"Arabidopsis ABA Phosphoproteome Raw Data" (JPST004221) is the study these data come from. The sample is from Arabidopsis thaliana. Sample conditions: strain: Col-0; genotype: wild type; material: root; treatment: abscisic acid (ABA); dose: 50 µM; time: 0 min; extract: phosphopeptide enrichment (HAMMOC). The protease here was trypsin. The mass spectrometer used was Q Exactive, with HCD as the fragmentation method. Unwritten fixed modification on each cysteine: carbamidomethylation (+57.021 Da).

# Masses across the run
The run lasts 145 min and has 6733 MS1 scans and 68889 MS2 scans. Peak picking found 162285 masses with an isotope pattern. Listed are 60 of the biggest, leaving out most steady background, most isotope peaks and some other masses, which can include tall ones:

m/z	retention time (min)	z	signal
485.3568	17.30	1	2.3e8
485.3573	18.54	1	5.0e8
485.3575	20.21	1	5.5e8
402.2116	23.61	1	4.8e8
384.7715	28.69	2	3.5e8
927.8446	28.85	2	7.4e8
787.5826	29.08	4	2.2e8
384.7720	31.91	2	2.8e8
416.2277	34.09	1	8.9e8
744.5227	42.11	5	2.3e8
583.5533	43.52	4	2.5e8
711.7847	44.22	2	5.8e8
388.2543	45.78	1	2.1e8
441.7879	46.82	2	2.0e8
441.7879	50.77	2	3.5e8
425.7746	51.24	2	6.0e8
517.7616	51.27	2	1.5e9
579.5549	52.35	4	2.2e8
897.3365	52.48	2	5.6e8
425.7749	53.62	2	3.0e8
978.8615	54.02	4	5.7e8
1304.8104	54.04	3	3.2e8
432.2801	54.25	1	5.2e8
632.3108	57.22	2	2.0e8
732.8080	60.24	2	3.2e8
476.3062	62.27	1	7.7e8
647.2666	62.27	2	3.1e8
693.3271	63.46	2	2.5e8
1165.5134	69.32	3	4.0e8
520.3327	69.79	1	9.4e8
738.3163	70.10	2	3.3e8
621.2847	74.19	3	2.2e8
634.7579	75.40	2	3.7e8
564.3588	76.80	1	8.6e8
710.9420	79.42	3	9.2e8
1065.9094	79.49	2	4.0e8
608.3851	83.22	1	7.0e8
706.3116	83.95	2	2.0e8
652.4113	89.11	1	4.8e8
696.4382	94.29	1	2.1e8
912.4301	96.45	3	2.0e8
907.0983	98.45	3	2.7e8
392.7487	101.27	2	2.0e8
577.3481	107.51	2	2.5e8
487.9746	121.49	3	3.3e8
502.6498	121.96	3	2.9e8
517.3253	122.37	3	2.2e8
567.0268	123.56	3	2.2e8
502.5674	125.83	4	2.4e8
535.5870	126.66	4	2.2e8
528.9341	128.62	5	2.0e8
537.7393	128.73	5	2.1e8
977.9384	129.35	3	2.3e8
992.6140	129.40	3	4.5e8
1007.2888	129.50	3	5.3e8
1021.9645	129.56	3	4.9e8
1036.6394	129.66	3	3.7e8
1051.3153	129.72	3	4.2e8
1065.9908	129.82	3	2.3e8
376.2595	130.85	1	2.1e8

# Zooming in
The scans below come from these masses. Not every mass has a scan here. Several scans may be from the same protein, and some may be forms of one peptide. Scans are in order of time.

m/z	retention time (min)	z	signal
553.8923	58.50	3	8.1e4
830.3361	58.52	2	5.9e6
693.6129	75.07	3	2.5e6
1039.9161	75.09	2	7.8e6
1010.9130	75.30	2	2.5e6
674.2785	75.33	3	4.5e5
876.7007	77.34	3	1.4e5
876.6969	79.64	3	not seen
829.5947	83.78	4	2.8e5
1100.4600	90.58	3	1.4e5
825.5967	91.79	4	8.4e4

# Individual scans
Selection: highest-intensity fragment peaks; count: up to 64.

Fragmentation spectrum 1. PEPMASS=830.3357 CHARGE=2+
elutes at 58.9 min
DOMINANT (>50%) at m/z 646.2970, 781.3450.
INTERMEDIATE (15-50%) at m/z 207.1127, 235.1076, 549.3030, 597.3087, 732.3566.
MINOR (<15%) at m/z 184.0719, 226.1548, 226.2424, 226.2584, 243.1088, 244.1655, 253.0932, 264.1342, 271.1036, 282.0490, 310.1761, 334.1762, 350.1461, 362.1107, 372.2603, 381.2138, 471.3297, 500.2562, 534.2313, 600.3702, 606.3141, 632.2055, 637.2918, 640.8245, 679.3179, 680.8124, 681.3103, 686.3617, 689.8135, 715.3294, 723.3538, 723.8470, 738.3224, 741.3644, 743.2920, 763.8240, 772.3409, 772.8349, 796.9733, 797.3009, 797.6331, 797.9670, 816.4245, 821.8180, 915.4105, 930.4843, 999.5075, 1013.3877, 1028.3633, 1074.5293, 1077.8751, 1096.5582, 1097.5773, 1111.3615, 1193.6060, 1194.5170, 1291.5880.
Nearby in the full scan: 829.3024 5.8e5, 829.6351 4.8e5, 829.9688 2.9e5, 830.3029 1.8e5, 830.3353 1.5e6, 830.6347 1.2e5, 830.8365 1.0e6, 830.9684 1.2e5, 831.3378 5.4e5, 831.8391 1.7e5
Annotated peaks: precursor-H3PO4^2 (781.3450), y11^2 (646.2970), y5 (549.3030), int. AY-CO (207.1127), y11-H3PO4^2 (597.3087), int. AY (235.1076), y8 (930.4843), b3-H3PO4 (271.1036), y11 (1291.5880), y10-H3PO4 (1096.5582), y9-H3PO4^2 (500.2562), y12^2 (689.8135), b9-H3PO4 (1013.3877), y2 (310.1761), y11-H3PO4 (1193.6060), y6 (686.3617), y9-H3PO4 (999.5075), precursor-NH3^2 (821.8180), y12-H3PO4^2 (640.8245), y11-H2O^2 (637.2918), y3 (381.2138), b9 (1111.3615), y12-H2O^2+i (681.3103), b2 (282.0490), int. PPS[Phospho]PFH (743.2920), y12-H2O^2 (680.8124), b6-H3PO4 (632.2055), b2-H3PO4 (184.0719), int. PPS[Phospho] (362.1107)
ID: NS[Phospho]SPPS[Phospho]PFHPAAYK
Probability correct: 0.98

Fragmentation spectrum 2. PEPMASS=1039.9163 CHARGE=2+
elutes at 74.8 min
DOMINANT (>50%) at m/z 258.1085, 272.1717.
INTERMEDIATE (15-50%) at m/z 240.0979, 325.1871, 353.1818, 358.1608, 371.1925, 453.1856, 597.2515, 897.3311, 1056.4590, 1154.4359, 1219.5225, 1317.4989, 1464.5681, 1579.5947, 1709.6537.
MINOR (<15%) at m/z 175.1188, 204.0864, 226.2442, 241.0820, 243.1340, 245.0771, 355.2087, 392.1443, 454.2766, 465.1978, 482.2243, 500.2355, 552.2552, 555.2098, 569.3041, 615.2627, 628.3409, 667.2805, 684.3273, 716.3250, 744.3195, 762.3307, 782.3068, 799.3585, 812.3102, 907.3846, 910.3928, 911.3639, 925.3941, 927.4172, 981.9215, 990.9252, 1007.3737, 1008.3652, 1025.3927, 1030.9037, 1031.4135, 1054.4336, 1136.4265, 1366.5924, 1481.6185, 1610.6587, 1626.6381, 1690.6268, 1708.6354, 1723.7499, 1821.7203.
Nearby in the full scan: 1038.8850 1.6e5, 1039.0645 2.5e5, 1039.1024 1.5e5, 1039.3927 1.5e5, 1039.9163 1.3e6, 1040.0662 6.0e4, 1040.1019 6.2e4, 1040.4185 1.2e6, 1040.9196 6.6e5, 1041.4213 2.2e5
Annotated peaks: y2 (272.1717), b2 (258.1085), y10 (1317.4989), y9 (1154.4359), b3-H2O (353.1818), b2-H2O (240.0979), y3 (453.1856), b5-H2O (597.2515), y12 (1579.5947), y10-H3PO4 (1219.5225), y7 (897.3311), y11 (1464.5681), int. IED (358.1608), y9-H3PO4 (1056.4590), b3 (371.1925), y3-H3PO4 (355.2087), y8-NH3 (1008.3652), y8 (1025.3927), b6-H2O (744.3195), b6 (762.3307), y13 (1708.6354), y13-H3PO4 (1610.6587), y12-H3PO4 (1481.6185), y9-H2O (1136.4265), y11-H3PO4 (1366.5924), y6 (782.3068), b7 (925.3941), b4-H2O (482.2243), y8-H3PO4 (927.4172), int. IE (243.1340), y5 (667.2805), y7-H3PO4 (799.3585), y14 (1821.7203), y4 (552.2552), precursor-H3PO4^2 (990.9252), b5 (615.2627), y14^2 (911.3639), y13-H2O (1690.6268), y4-H3PO4 (454.2766), b7-H2O (907.3846), b4 (500.2355), b2-NH3 (241.0820), b8 (1054.4336), precursor-H2O^2+i (1031.4135), y14-H3PO4 (1723.7499), y1 (175.1188), b13 (1626.6381), y8-H2O (1007.3737), y6-H3PO4 (684.3273), int. EDF (392.1443), y5-H3PO4 (569.3041), precursor-H2O^2 (1030.9037), int. EDFY (555.2098), int. ED (245.0771)
ID: EQIEDFYEQDDDVT[Phospho]PR
Probability correct: 0.99

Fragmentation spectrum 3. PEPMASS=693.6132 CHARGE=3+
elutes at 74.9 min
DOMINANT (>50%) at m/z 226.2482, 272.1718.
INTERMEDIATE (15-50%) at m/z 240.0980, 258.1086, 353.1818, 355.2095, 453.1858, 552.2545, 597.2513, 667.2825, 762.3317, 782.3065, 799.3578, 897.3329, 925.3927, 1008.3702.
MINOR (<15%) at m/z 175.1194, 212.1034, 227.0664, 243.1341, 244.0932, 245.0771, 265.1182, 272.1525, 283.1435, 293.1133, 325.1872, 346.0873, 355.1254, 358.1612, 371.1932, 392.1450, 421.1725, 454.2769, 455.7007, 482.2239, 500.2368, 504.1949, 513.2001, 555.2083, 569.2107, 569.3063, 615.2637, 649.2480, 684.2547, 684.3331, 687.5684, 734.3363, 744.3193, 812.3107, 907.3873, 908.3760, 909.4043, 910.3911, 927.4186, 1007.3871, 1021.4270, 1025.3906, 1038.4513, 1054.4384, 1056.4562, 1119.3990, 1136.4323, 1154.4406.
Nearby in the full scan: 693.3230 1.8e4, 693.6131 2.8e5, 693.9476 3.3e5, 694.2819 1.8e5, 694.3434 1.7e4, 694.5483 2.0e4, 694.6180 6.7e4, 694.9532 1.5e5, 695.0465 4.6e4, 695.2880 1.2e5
The same neutral mass as scan 2, in a different charge state and at about the same time. The peaks in common include that scan's y2, y3, y4, y5, y6, y7, y8 and y9.
Annotated peaks: y2 (272.1718), y7 (897.3329), b2-H2O (240.0980), b6 (762.3317), y3 (453.1858), y6 (782.3065), y7-H3PO4 (799.3578), b2 (258.1086), y8-NH3 (1008.3702), b5-H2O (597.2513), b3-H2O (353.1818), y4 (552.2545), b7 (925.3927), y5 (667.2825), y3-H3PO4 (355.2095), int. YE (293.1133), y4-H3PO4 (454.2769), y6-H3PO4 (684.3331), y8-H3PO4 (927.4186), int. IED (358.1612), y8 (1025.3906), y8^2 (513.2001), b6-H2O (744.3193), int. QD (244.0932), y5-H3PO4 (569.3063), y9-H2O (1136.4323), b8 (1054.4384), b3 (371.1932), b5 (615.2637), y8-H2O^2 (504.1949), a6 (734.3363), int. IE (243.1341), y9-H3PO4 (1056.4562), int. EDFY (555.2083), y9 (1154.4406), int. YEQ (421.1725), int. ED-H2O (227.0664), int. EDF (392.1450), b4 (500.2368), b4-H2O (482.2239), y8-H2O (1007.3871), int. YE-CO (265.1182), y1 (175.1194), int. ED (245.0771), y9-NH3^2 (569.2107), b7-H2O (907.3873), b7-NH3 (908.3760), int. DDD (346.0873)
ID: EQIEDFYEQDDDVT[Phospho]PR
Probability correct: 0.99

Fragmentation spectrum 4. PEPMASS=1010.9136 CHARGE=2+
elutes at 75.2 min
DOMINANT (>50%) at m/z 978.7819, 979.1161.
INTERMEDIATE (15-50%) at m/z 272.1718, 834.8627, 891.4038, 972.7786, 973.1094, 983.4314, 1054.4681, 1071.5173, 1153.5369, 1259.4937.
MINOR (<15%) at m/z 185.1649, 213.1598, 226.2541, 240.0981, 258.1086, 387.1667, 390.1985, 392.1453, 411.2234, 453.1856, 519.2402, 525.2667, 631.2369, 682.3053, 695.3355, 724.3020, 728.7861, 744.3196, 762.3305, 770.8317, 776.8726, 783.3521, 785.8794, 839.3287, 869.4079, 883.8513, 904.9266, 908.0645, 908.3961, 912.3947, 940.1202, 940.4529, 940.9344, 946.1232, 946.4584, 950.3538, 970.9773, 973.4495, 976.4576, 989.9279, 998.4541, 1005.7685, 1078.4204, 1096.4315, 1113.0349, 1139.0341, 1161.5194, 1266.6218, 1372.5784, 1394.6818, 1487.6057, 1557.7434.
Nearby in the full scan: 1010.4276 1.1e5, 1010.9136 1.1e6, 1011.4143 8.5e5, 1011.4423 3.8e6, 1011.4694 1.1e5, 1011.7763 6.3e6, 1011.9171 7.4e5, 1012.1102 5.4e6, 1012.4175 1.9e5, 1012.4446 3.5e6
Annotated peaks: y2 (272.1718), y10 (1259.4937), y9 (1096.4315), b5-H2O (631.2369), b2 (258.1086), y3 (453.1856), int. FED (392.1453), y10-H3PO4 (1161.5194), y6 (724.3020), y7 (839.3287), b2-H2O (240.0981), y9-H3PO4 (998.4541), b3-H2O (387.1667), y12 (1487.6057), y11 (1372.5784), y8-NH3 (950.3538), b6 (762.3305), y9-H2O (1078.4204), y8-H3PO4 (869.4079)
ID: EQFEDLYEQDGDVT[Phospho]PR
Probability correct: 0.99

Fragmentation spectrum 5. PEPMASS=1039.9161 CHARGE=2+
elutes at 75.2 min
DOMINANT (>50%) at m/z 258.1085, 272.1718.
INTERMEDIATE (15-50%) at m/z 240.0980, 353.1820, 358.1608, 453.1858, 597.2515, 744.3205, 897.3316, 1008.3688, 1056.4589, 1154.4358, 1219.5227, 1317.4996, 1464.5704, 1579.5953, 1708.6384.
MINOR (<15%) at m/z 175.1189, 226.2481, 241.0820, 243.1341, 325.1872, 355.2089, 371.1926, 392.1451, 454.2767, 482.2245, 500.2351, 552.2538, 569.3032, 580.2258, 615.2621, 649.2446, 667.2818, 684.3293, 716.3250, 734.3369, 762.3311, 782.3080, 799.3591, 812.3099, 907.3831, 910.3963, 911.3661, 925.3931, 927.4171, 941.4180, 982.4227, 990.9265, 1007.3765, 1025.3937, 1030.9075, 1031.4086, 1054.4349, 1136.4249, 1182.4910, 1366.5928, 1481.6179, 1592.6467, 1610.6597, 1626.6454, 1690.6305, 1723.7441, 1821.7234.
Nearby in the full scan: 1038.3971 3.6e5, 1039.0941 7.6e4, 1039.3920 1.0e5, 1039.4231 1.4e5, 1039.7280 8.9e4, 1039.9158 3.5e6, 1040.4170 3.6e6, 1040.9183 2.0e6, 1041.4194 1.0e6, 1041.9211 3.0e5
Same neutral mass as scan 3, at another charge and at about the same time. The peaks in common include that scan's y2, y3, y4, y5, y6, y7, y8 and y9.
Annotated peaks: y2 (272.1718), b2 (258.1085), y10 (1317.4996), y9 (1154.4358), b3-H2O (353.1820), y3 (453.1858), b5-H2O (597.2515), b2-H2O (240.0980), y10-H3PO4 (1219.5227), y12 (1579.5953), y9-H3PO4 (1056.4589), y11 (1464.5704), y7 (897.3316), y13 (1708.6384), y8-NH3 (1008.3688), b6-H2O (744.3205), int. IED (358.1608), y8 (1025.3937), y12-H3PO4 (1481.6179), b3 (371.1926), y3-H3PO4 (355.2089), y13-H3PO4 (1610.6597), y9-H2O (1136.4249), b6 (762.3311), y11-H3PO4 (1366.5928), y6 (782.3080), b7 (925.3931), y8-H3PO4 (927.4171), b4-H2O (482.2245), y14 (1821.7234), y5 (667.2818), int. IE (243.1341), b5 (615.2621), y7-H3PO4 (799.3591), y13-H2O (1690.6305), y4-H3PO4 (454.2767), b4 (500.2351), y14-H3PO4 (1723.7441), b2-NH3 (241.0820), precursor-H3PO4^2 (990.9265), y14^2 (911.3661), y4 (552.2538), b8 (1054.4349), precursor-NH3^2 (1031.4086), b7-H2O (907.3831), b13 (1626.6454), y1 (175.1189), y8-H2O (1007.3765), y5-H3PO4 (569.3032), y6-H3PO4 (684.3293), int. EDF (392.1451), b9 (1182.4910), precursor-H2O^2 (1030.9075), a6 (734.3369)
ID: EQIEDFYEQDDDVT[Phospho]PR
Probability correct: 0.99

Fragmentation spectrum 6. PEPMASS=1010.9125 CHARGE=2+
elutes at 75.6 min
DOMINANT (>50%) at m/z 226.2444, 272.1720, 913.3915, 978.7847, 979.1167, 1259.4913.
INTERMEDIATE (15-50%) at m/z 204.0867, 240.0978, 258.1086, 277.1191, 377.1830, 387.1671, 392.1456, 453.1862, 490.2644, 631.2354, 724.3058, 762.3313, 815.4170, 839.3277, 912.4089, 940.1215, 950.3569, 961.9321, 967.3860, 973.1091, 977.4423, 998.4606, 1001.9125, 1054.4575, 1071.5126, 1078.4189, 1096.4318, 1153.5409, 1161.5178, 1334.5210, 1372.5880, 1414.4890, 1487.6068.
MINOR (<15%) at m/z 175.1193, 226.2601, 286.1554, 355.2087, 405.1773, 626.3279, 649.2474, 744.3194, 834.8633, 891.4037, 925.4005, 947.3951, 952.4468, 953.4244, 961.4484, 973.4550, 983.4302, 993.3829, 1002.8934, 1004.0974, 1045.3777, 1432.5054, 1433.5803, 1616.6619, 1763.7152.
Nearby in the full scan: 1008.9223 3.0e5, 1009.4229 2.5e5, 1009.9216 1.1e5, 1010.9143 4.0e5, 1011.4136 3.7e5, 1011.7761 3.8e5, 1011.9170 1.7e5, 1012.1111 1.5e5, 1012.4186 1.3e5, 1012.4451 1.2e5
The same precursor as scan 4 and at about the same time. Shared peaks include that scan's y2, y3, y6, y7, y9, y10, y11 and y12.
Annotated peaks: y2 (272.1720), y10 (1259.4913), y9 (1096.4318), b5-H2O (631.2354), b2 (258.1086), y9-H3PO4 (998.4606), y7 (839.3277), y10-H3PO4 (1161.5178), int. FED (392.1456), a3 (377.1830), y3 (453.1862), precursor-H3PO4^2 (961.9321), y6 (724.3058), b3-H2O (387.1671), y12 (1487.6068), b2-H2O (240.0978), y8-NH3 (950.3569), y9-H2O (1078.4189), y8 (967.3860), b6 (762.3313), y11 (1372.5880), int. FE (277.1191), precursor-H2O^2 (1001.9125), y3-H3PO4 (355.2087), b7 (925.4005), y1 (175.1193), y6-H3PO4 (626.3279), y14 (1763.7152), y13 (1616.6619), b3 (405.1773), b5 (649.2474)
ID: EQFEDLYEQDGDVT[Phospho]PR
Probability correct: 0.99

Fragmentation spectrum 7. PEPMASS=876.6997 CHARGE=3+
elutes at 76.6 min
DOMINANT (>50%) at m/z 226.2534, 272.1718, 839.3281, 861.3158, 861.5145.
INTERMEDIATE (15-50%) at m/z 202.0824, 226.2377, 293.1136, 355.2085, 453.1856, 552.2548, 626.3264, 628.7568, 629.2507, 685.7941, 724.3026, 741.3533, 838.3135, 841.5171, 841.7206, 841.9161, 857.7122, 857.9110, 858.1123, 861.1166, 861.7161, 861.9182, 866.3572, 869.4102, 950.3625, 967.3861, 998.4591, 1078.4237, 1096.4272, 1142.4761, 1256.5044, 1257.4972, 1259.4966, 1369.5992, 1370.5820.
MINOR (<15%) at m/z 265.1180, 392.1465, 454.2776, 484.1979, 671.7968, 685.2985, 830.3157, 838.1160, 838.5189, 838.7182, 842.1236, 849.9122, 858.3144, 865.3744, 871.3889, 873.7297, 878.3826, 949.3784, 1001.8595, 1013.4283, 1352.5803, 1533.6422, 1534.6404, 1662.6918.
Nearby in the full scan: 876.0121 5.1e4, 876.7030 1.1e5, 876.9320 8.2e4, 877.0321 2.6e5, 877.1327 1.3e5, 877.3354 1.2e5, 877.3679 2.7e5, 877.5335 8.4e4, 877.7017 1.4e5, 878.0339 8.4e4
Relative to scan 4, the neutral mass is about 607.26 Da heavier. The peaks in common include scan 4's y2, y3, y6, y7, y9 and y10. Shifted by that mass: scan 4's b2 to 865.3744 (b7 here), b6 to 1369.5992 (b11 here).
Annotated peaks: y2 (272.1718), y7 (839.3281), y6 (724.3026), y3 (453.1856), y9 (1096.4272), y10 (1259.4966), y8-NH3 (950.3625), y7-H3PO4 (741.3533), y9-H2O (1078.4237), b10 (1256.5044), y3-H3PO4 (355.2085), b2 (202.0824), b10^2 (628.7568), y9-H3PO4 (998.4591), y8-H3PO4 (869.4102), y6-H3PO4 (626.3264), b11^2+i (685.7941), y8 (967.3861), b11 (1369.5992), int. YE (293.1136), y4 (552.2548), y8-H2O (949.3784), b11^2 (685.2985), y4-H3PO4 (454.2776), y8^2 (484.1979), int. FED (392.1465), b7 (865.3744), int. YE-CO (265.1180)
ID: SNYDKEQFEDLYEQDGDVT[Phospho]PR
Probability correct: 0.99

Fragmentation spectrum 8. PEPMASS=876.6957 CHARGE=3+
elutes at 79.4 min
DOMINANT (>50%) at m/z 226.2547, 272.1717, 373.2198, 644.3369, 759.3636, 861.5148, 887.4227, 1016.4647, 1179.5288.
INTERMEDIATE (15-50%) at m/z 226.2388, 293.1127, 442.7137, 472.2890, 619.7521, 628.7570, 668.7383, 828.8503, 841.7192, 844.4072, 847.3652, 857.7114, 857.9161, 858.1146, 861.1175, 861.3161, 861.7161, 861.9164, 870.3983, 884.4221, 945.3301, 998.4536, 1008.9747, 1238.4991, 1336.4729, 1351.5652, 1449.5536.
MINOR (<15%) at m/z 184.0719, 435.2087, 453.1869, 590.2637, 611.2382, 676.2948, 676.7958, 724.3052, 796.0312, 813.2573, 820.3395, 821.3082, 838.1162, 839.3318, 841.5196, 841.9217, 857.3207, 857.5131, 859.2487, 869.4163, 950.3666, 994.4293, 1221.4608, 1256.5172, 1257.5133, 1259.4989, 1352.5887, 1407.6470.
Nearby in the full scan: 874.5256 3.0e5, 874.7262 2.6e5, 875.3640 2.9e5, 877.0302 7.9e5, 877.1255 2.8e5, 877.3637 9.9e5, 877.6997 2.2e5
Annotated peaks: y2 (272.1717), y9 (1016.4647), y8 (887.4227), y7 (759.3636), y3 (373.2198), y10 (1179.5288), y6 (644.3369), b10 (1336.4729), b10-H3PO4^2 (619.7521), b11 (1449.5536), b10^2 (668.7383), y4 (472.2890), b10-H3PO4 (1238.4991), y8-NH3 (870.3983), int. YE (293.1127), b7-H3PO4 (847.3652), b7 (945.3301), y9-H2O (998.4536), y10^2 (590.2637), b11-H3PO4^2+i (676.7958), y12 (1407.6470), y8-H2O^2 (435.2087), b11-H3PO4^2 (676.2948), b8-H3PO4 (994.4293), b2-H3PO4 (184.0719), y8-H2O (869.4163)
ID: S[Phospho]NYDKEQFEDLYEQDGDVTPR
Probability correct: 0.99

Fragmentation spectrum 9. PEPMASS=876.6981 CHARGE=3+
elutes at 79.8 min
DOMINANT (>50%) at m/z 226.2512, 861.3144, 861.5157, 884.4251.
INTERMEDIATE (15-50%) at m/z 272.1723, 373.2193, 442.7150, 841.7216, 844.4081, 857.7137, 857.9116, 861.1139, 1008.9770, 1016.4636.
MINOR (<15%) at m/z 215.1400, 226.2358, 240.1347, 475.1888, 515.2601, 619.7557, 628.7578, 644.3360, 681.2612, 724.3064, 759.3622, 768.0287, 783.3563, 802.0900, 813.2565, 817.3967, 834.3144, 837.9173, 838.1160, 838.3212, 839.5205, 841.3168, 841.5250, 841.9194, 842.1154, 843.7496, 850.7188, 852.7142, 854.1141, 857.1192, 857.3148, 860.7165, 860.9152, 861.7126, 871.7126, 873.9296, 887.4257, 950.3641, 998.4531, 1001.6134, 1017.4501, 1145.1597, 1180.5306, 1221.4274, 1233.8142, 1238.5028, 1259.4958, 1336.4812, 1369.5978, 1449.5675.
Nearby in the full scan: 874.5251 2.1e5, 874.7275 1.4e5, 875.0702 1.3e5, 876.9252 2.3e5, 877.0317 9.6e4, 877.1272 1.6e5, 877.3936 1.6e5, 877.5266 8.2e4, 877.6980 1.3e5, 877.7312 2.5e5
Same precursor as scan 8 and at about the same time. Recurring here: scan 8's b10, b11, y2, y3, y6, y7, y8 and y9.
Annotated peaks: y2 (272.1723), y9 (1016.4636), y3 (373.2193), y7 (759.3622), y6 (644.3360), y8 (887.4257), b10 (1336.4812), y9-H2O (998.4531), b11 (1449.5675), b10-H3PO4 (1238.5028), b10-H3PO4^2 (619.7557), b9 (1221.4274)
ID: S[Phospho]NYDKEQFEDLYEQDGDVTPR
Probability correct: 0.80
Other candidates: SNYDKEQFEDLY[Phospho]EQDGDVTPR - 0.10
The fragments leave the site open.

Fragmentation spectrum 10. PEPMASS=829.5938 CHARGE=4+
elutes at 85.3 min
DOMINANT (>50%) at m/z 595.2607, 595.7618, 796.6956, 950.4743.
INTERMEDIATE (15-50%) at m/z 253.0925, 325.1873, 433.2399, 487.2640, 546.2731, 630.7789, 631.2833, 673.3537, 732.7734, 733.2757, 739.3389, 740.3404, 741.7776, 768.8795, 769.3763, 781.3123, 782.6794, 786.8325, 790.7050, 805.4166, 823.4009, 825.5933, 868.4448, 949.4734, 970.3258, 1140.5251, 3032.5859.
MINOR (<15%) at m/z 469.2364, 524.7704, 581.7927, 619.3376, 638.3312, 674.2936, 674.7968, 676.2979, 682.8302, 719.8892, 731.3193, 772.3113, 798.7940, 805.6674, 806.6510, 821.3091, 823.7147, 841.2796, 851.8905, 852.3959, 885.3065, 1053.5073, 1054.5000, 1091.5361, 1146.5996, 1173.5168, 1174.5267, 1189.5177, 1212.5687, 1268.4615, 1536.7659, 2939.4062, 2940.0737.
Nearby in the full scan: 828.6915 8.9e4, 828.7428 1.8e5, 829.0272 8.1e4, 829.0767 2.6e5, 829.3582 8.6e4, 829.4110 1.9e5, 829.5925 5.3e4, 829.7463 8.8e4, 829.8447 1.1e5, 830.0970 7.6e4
Annotated peaks: y11^2+i (595.7618), y11^2 (595.2607), b7 (970.3258), y5 (487.2640), b12^2 (741.7776), y11-H3PO4^2 (546.2731), y15-NH3^2 (786.8325), b12-NH3^2 (733.2757), b12-H2O^2 (732.7734), y8 (868.4448), b2 (253.0925), y22^3 (782.6794), y12^2 (630.7789), y16^2+i (852.3959), y14^2 (731.3193), y13^2+i (674.7968), y12-H3PO4^2 (581.7927), y9-H3PO4^2 (469.2364), y16^2 (851.8905), y22^2 (1173.5168), y13^2 (674.2936), y11-H3PO4 (1091.5361), y11 (1189.5177), b13-NH3^2 (798.7940), b6 (841.2796)
ID: DHYDM[Oxidation]YEPEANTMLQNSAPGS[Phospho]PFHPAGSR
Probability correct: 0.90

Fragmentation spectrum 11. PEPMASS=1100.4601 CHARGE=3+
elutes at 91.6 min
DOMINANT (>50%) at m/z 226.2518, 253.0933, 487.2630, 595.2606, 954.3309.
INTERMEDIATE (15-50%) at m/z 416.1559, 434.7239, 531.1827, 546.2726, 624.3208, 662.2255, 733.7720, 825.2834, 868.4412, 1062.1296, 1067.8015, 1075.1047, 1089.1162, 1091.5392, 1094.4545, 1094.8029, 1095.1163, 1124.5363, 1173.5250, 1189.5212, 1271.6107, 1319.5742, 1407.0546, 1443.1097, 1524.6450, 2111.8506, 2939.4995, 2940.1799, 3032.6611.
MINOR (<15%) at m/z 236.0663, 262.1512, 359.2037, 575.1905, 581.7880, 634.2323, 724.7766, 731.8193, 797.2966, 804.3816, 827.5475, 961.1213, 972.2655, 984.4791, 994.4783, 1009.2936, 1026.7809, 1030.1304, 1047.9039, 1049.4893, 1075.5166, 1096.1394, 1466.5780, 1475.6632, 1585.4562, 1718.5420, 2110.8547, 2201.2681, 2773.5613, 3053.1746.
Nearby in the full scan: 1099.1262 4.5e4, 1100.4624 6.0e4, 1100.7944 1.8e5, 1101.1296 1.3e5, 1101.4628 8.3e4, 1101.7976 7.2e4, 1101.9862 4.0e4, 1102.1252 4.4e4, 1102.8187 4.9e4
Against scan 10, the neutral mass is about 15.99 Da lighter. Shared peaks include scan 10's b2, y5, y8, y11, y11^2 and y22^2. Moved by the same mass, divided by the ion's charge: that scan's b6 to 825.2834, b7 to 954.3309, b12^2 to 733.7720.
Annotated peaks: y5 (487.2630), b2 (253.0933), b7 (954.3309), y11^2 (595.2606), y11-H3PO4 (1091.5392), b6 (825.2834), y11 (1189.5212), b3 (416.1559), y22^2 (1173.5250), b5 (662.2255), b4 (531.1827), precursor-H3PO4^3 (1067.8015), y22-H3PO4^2 (1124.5363), y8 (868.4412), y11-H3PO4^2 (546.2726), y24^2 (1319.5742), y6 (624.3208), y8^2 (434.7239), precursor-H2O^3 (1094.4545), b12^2 (733.7720), b18+i (2111.8506), b24^2 (1407.0546), a6 (797.2966), y10-H3PO4 (994.4783), b12-H2O^2 (724.7766), b18 (2110.8547), y12-H3PO4^2 (581.7880), a5 (634.2323), y2 (262.1512)
ID: DHYDMYEPEANTMLQNSAPGS[Phospho]PFHPAGSR
Probability correct: 0.99

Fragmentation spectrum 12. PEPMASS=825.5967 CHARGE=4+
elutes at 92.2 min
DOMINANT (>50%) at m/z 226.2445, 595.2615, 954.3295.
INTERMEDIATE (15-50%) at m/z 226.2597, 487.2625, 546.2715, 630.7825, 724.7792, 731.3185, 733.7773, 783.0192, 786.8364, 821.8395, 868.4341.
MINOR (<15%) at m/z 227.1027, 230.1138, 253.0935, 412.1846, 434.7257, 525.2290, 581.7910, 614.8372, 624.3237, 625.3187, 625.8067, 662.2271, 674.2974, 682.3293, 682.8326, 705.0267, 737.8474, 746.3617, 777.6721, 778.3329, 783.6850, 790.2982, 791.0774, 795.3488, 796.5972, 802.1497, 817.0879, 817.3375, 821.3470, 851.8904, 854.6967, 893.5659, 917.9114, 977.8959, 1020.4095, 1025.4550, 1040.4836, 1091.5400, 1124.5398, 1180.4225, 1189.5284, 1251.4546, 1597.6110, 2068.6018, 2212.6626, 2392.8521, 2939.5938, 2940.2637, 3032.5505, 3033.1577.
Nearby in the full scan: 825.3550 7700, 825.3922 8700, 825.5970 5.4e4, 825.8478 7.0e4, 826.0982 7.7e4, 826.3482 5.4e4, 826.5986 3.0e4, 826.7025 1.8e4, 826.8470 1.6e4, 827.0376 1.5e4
Same neutral mass as scan 11, at another charge. The peaks in common include that scan's b7, b12^2, y5, y6, y8, y8^2, y11 and y11^2.
Annotated peaks: y11^2 (595.2615), b7 (954.3295), y5 (487.2625), y11-H3PO4^2 (546.2715), b12^2 (733.7773), y14^2 (731.3185), y15-NH3^2 (786.8364), y8 (868.4341), y12^2 (630.7825), b12-H2O^2 (724.7792), y13^2 (674.2974), y11-H3PO4 (1091.5400), b5 (662.2271), y16^2 (851.8904), b27-H3PO4 (2940.2637), y11 (1189.5284), b13-H2O^2 (790.2982), y15^2 (795.3488), b2 (253.0935), y14-H3PO4^2+i (682.8326), b10 (1251.4546), y14-H3PO4^2 (682.3293), y8^2 (434.7257), int. EP (227.1027), precursor-NH3^4 (821.3470), b17^2 (1020.4095), b9 (1180.4225), y12-H3PO4^2 (581.7910), y6 (624.3237), y22-H3PO4^2 (1124.5398), int. PEAN (412.1846), y15-H3PO4^2 (746.3617), b13 (1597.6110)
ID: DHYDMYEPEANTMLQNSAPGS[Phospho]PFHPAGSR
Probability correct: 0.99

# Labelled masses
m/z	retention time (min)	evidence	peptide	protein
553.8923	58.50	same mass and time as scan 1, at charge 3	NS[Phospho]SPPS[Phospho]PFHPAAYK	Phospholipase-like protein (PEARLI 4) family protein (A0A1P8B5D8)
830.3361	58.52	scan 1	NS[Phospho]SPPS[Phospho]PFHPAAYK	Phospholipase-like protein (PEARLI 4) family protein (A0A1P8B5D8)
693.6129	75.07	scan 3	EQIEDFYEQDDDVT[Phospho]PR	Phospholipase-like protein (PEARLI 4) family protein (A0A1P8B5D8)
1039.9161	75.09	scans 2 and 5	EQIEDFYEQDDDVT[Phospho]PR	Phospholipase-like protein (PEARLI 4) family protein (A0A1P8B5D8)
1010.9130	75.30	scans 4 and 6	EQFEDLYEQDGDVT[Phospho]PR	Phospholipase-like protein (PEARLI 4) family protein (A0A1P8B5D8)
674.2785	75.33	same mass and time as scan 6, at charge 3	EQFEDLYEQDGDVT[Phospho]PR	Phospholipase-like protein (PEARLI 4) family protein (A0A1P8B5D8)
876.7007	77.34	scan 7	SNYDKEQFEDLYEQDGDVT[Phospho]PR	Phospholipase-like protein (PEARLI 4) family protein (A0A1P8B5D8)
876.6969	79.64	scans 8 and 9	S[Phospho]NYDKEQFEDLYEQDGDVTPR	Phospholipase-like protein (PEARLI 4) family protein (A0A1P8B5D8)
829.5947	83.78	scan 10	DHYDM[Oxidation]YEPEANTMLQNSAPGS[Phospho]PFHPAGSR	Phospholipase-like protein (PEARLI 4) family protein (A0A1P8B5D8)
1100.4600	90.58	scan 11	DHYDMYEPEANTMLQNSAPGS[Phospho]PFHPAGSR	Phospholipase-like protein (PEARLI 4) family protein (A0A1P8B5D8)
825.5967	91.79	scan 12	DHYDMYEPEANTMLQNSAPGS[Phospho]PFHPAGSR	Phospholipase-like protein (PEARLI 4) family protein (A0A1P8B5D8)

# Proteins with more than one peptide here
- Scans 1, 2, 3, 4, 5, 6, 7, 8, 9, 10, 11 and 12: 5 peptides of Phospholipase-like protein (PEARLI 4) family protein (At4g38550, A0A1P8B5D8). These scans cover residues 174-202, 214-248 and 296-311 of its 649 residues.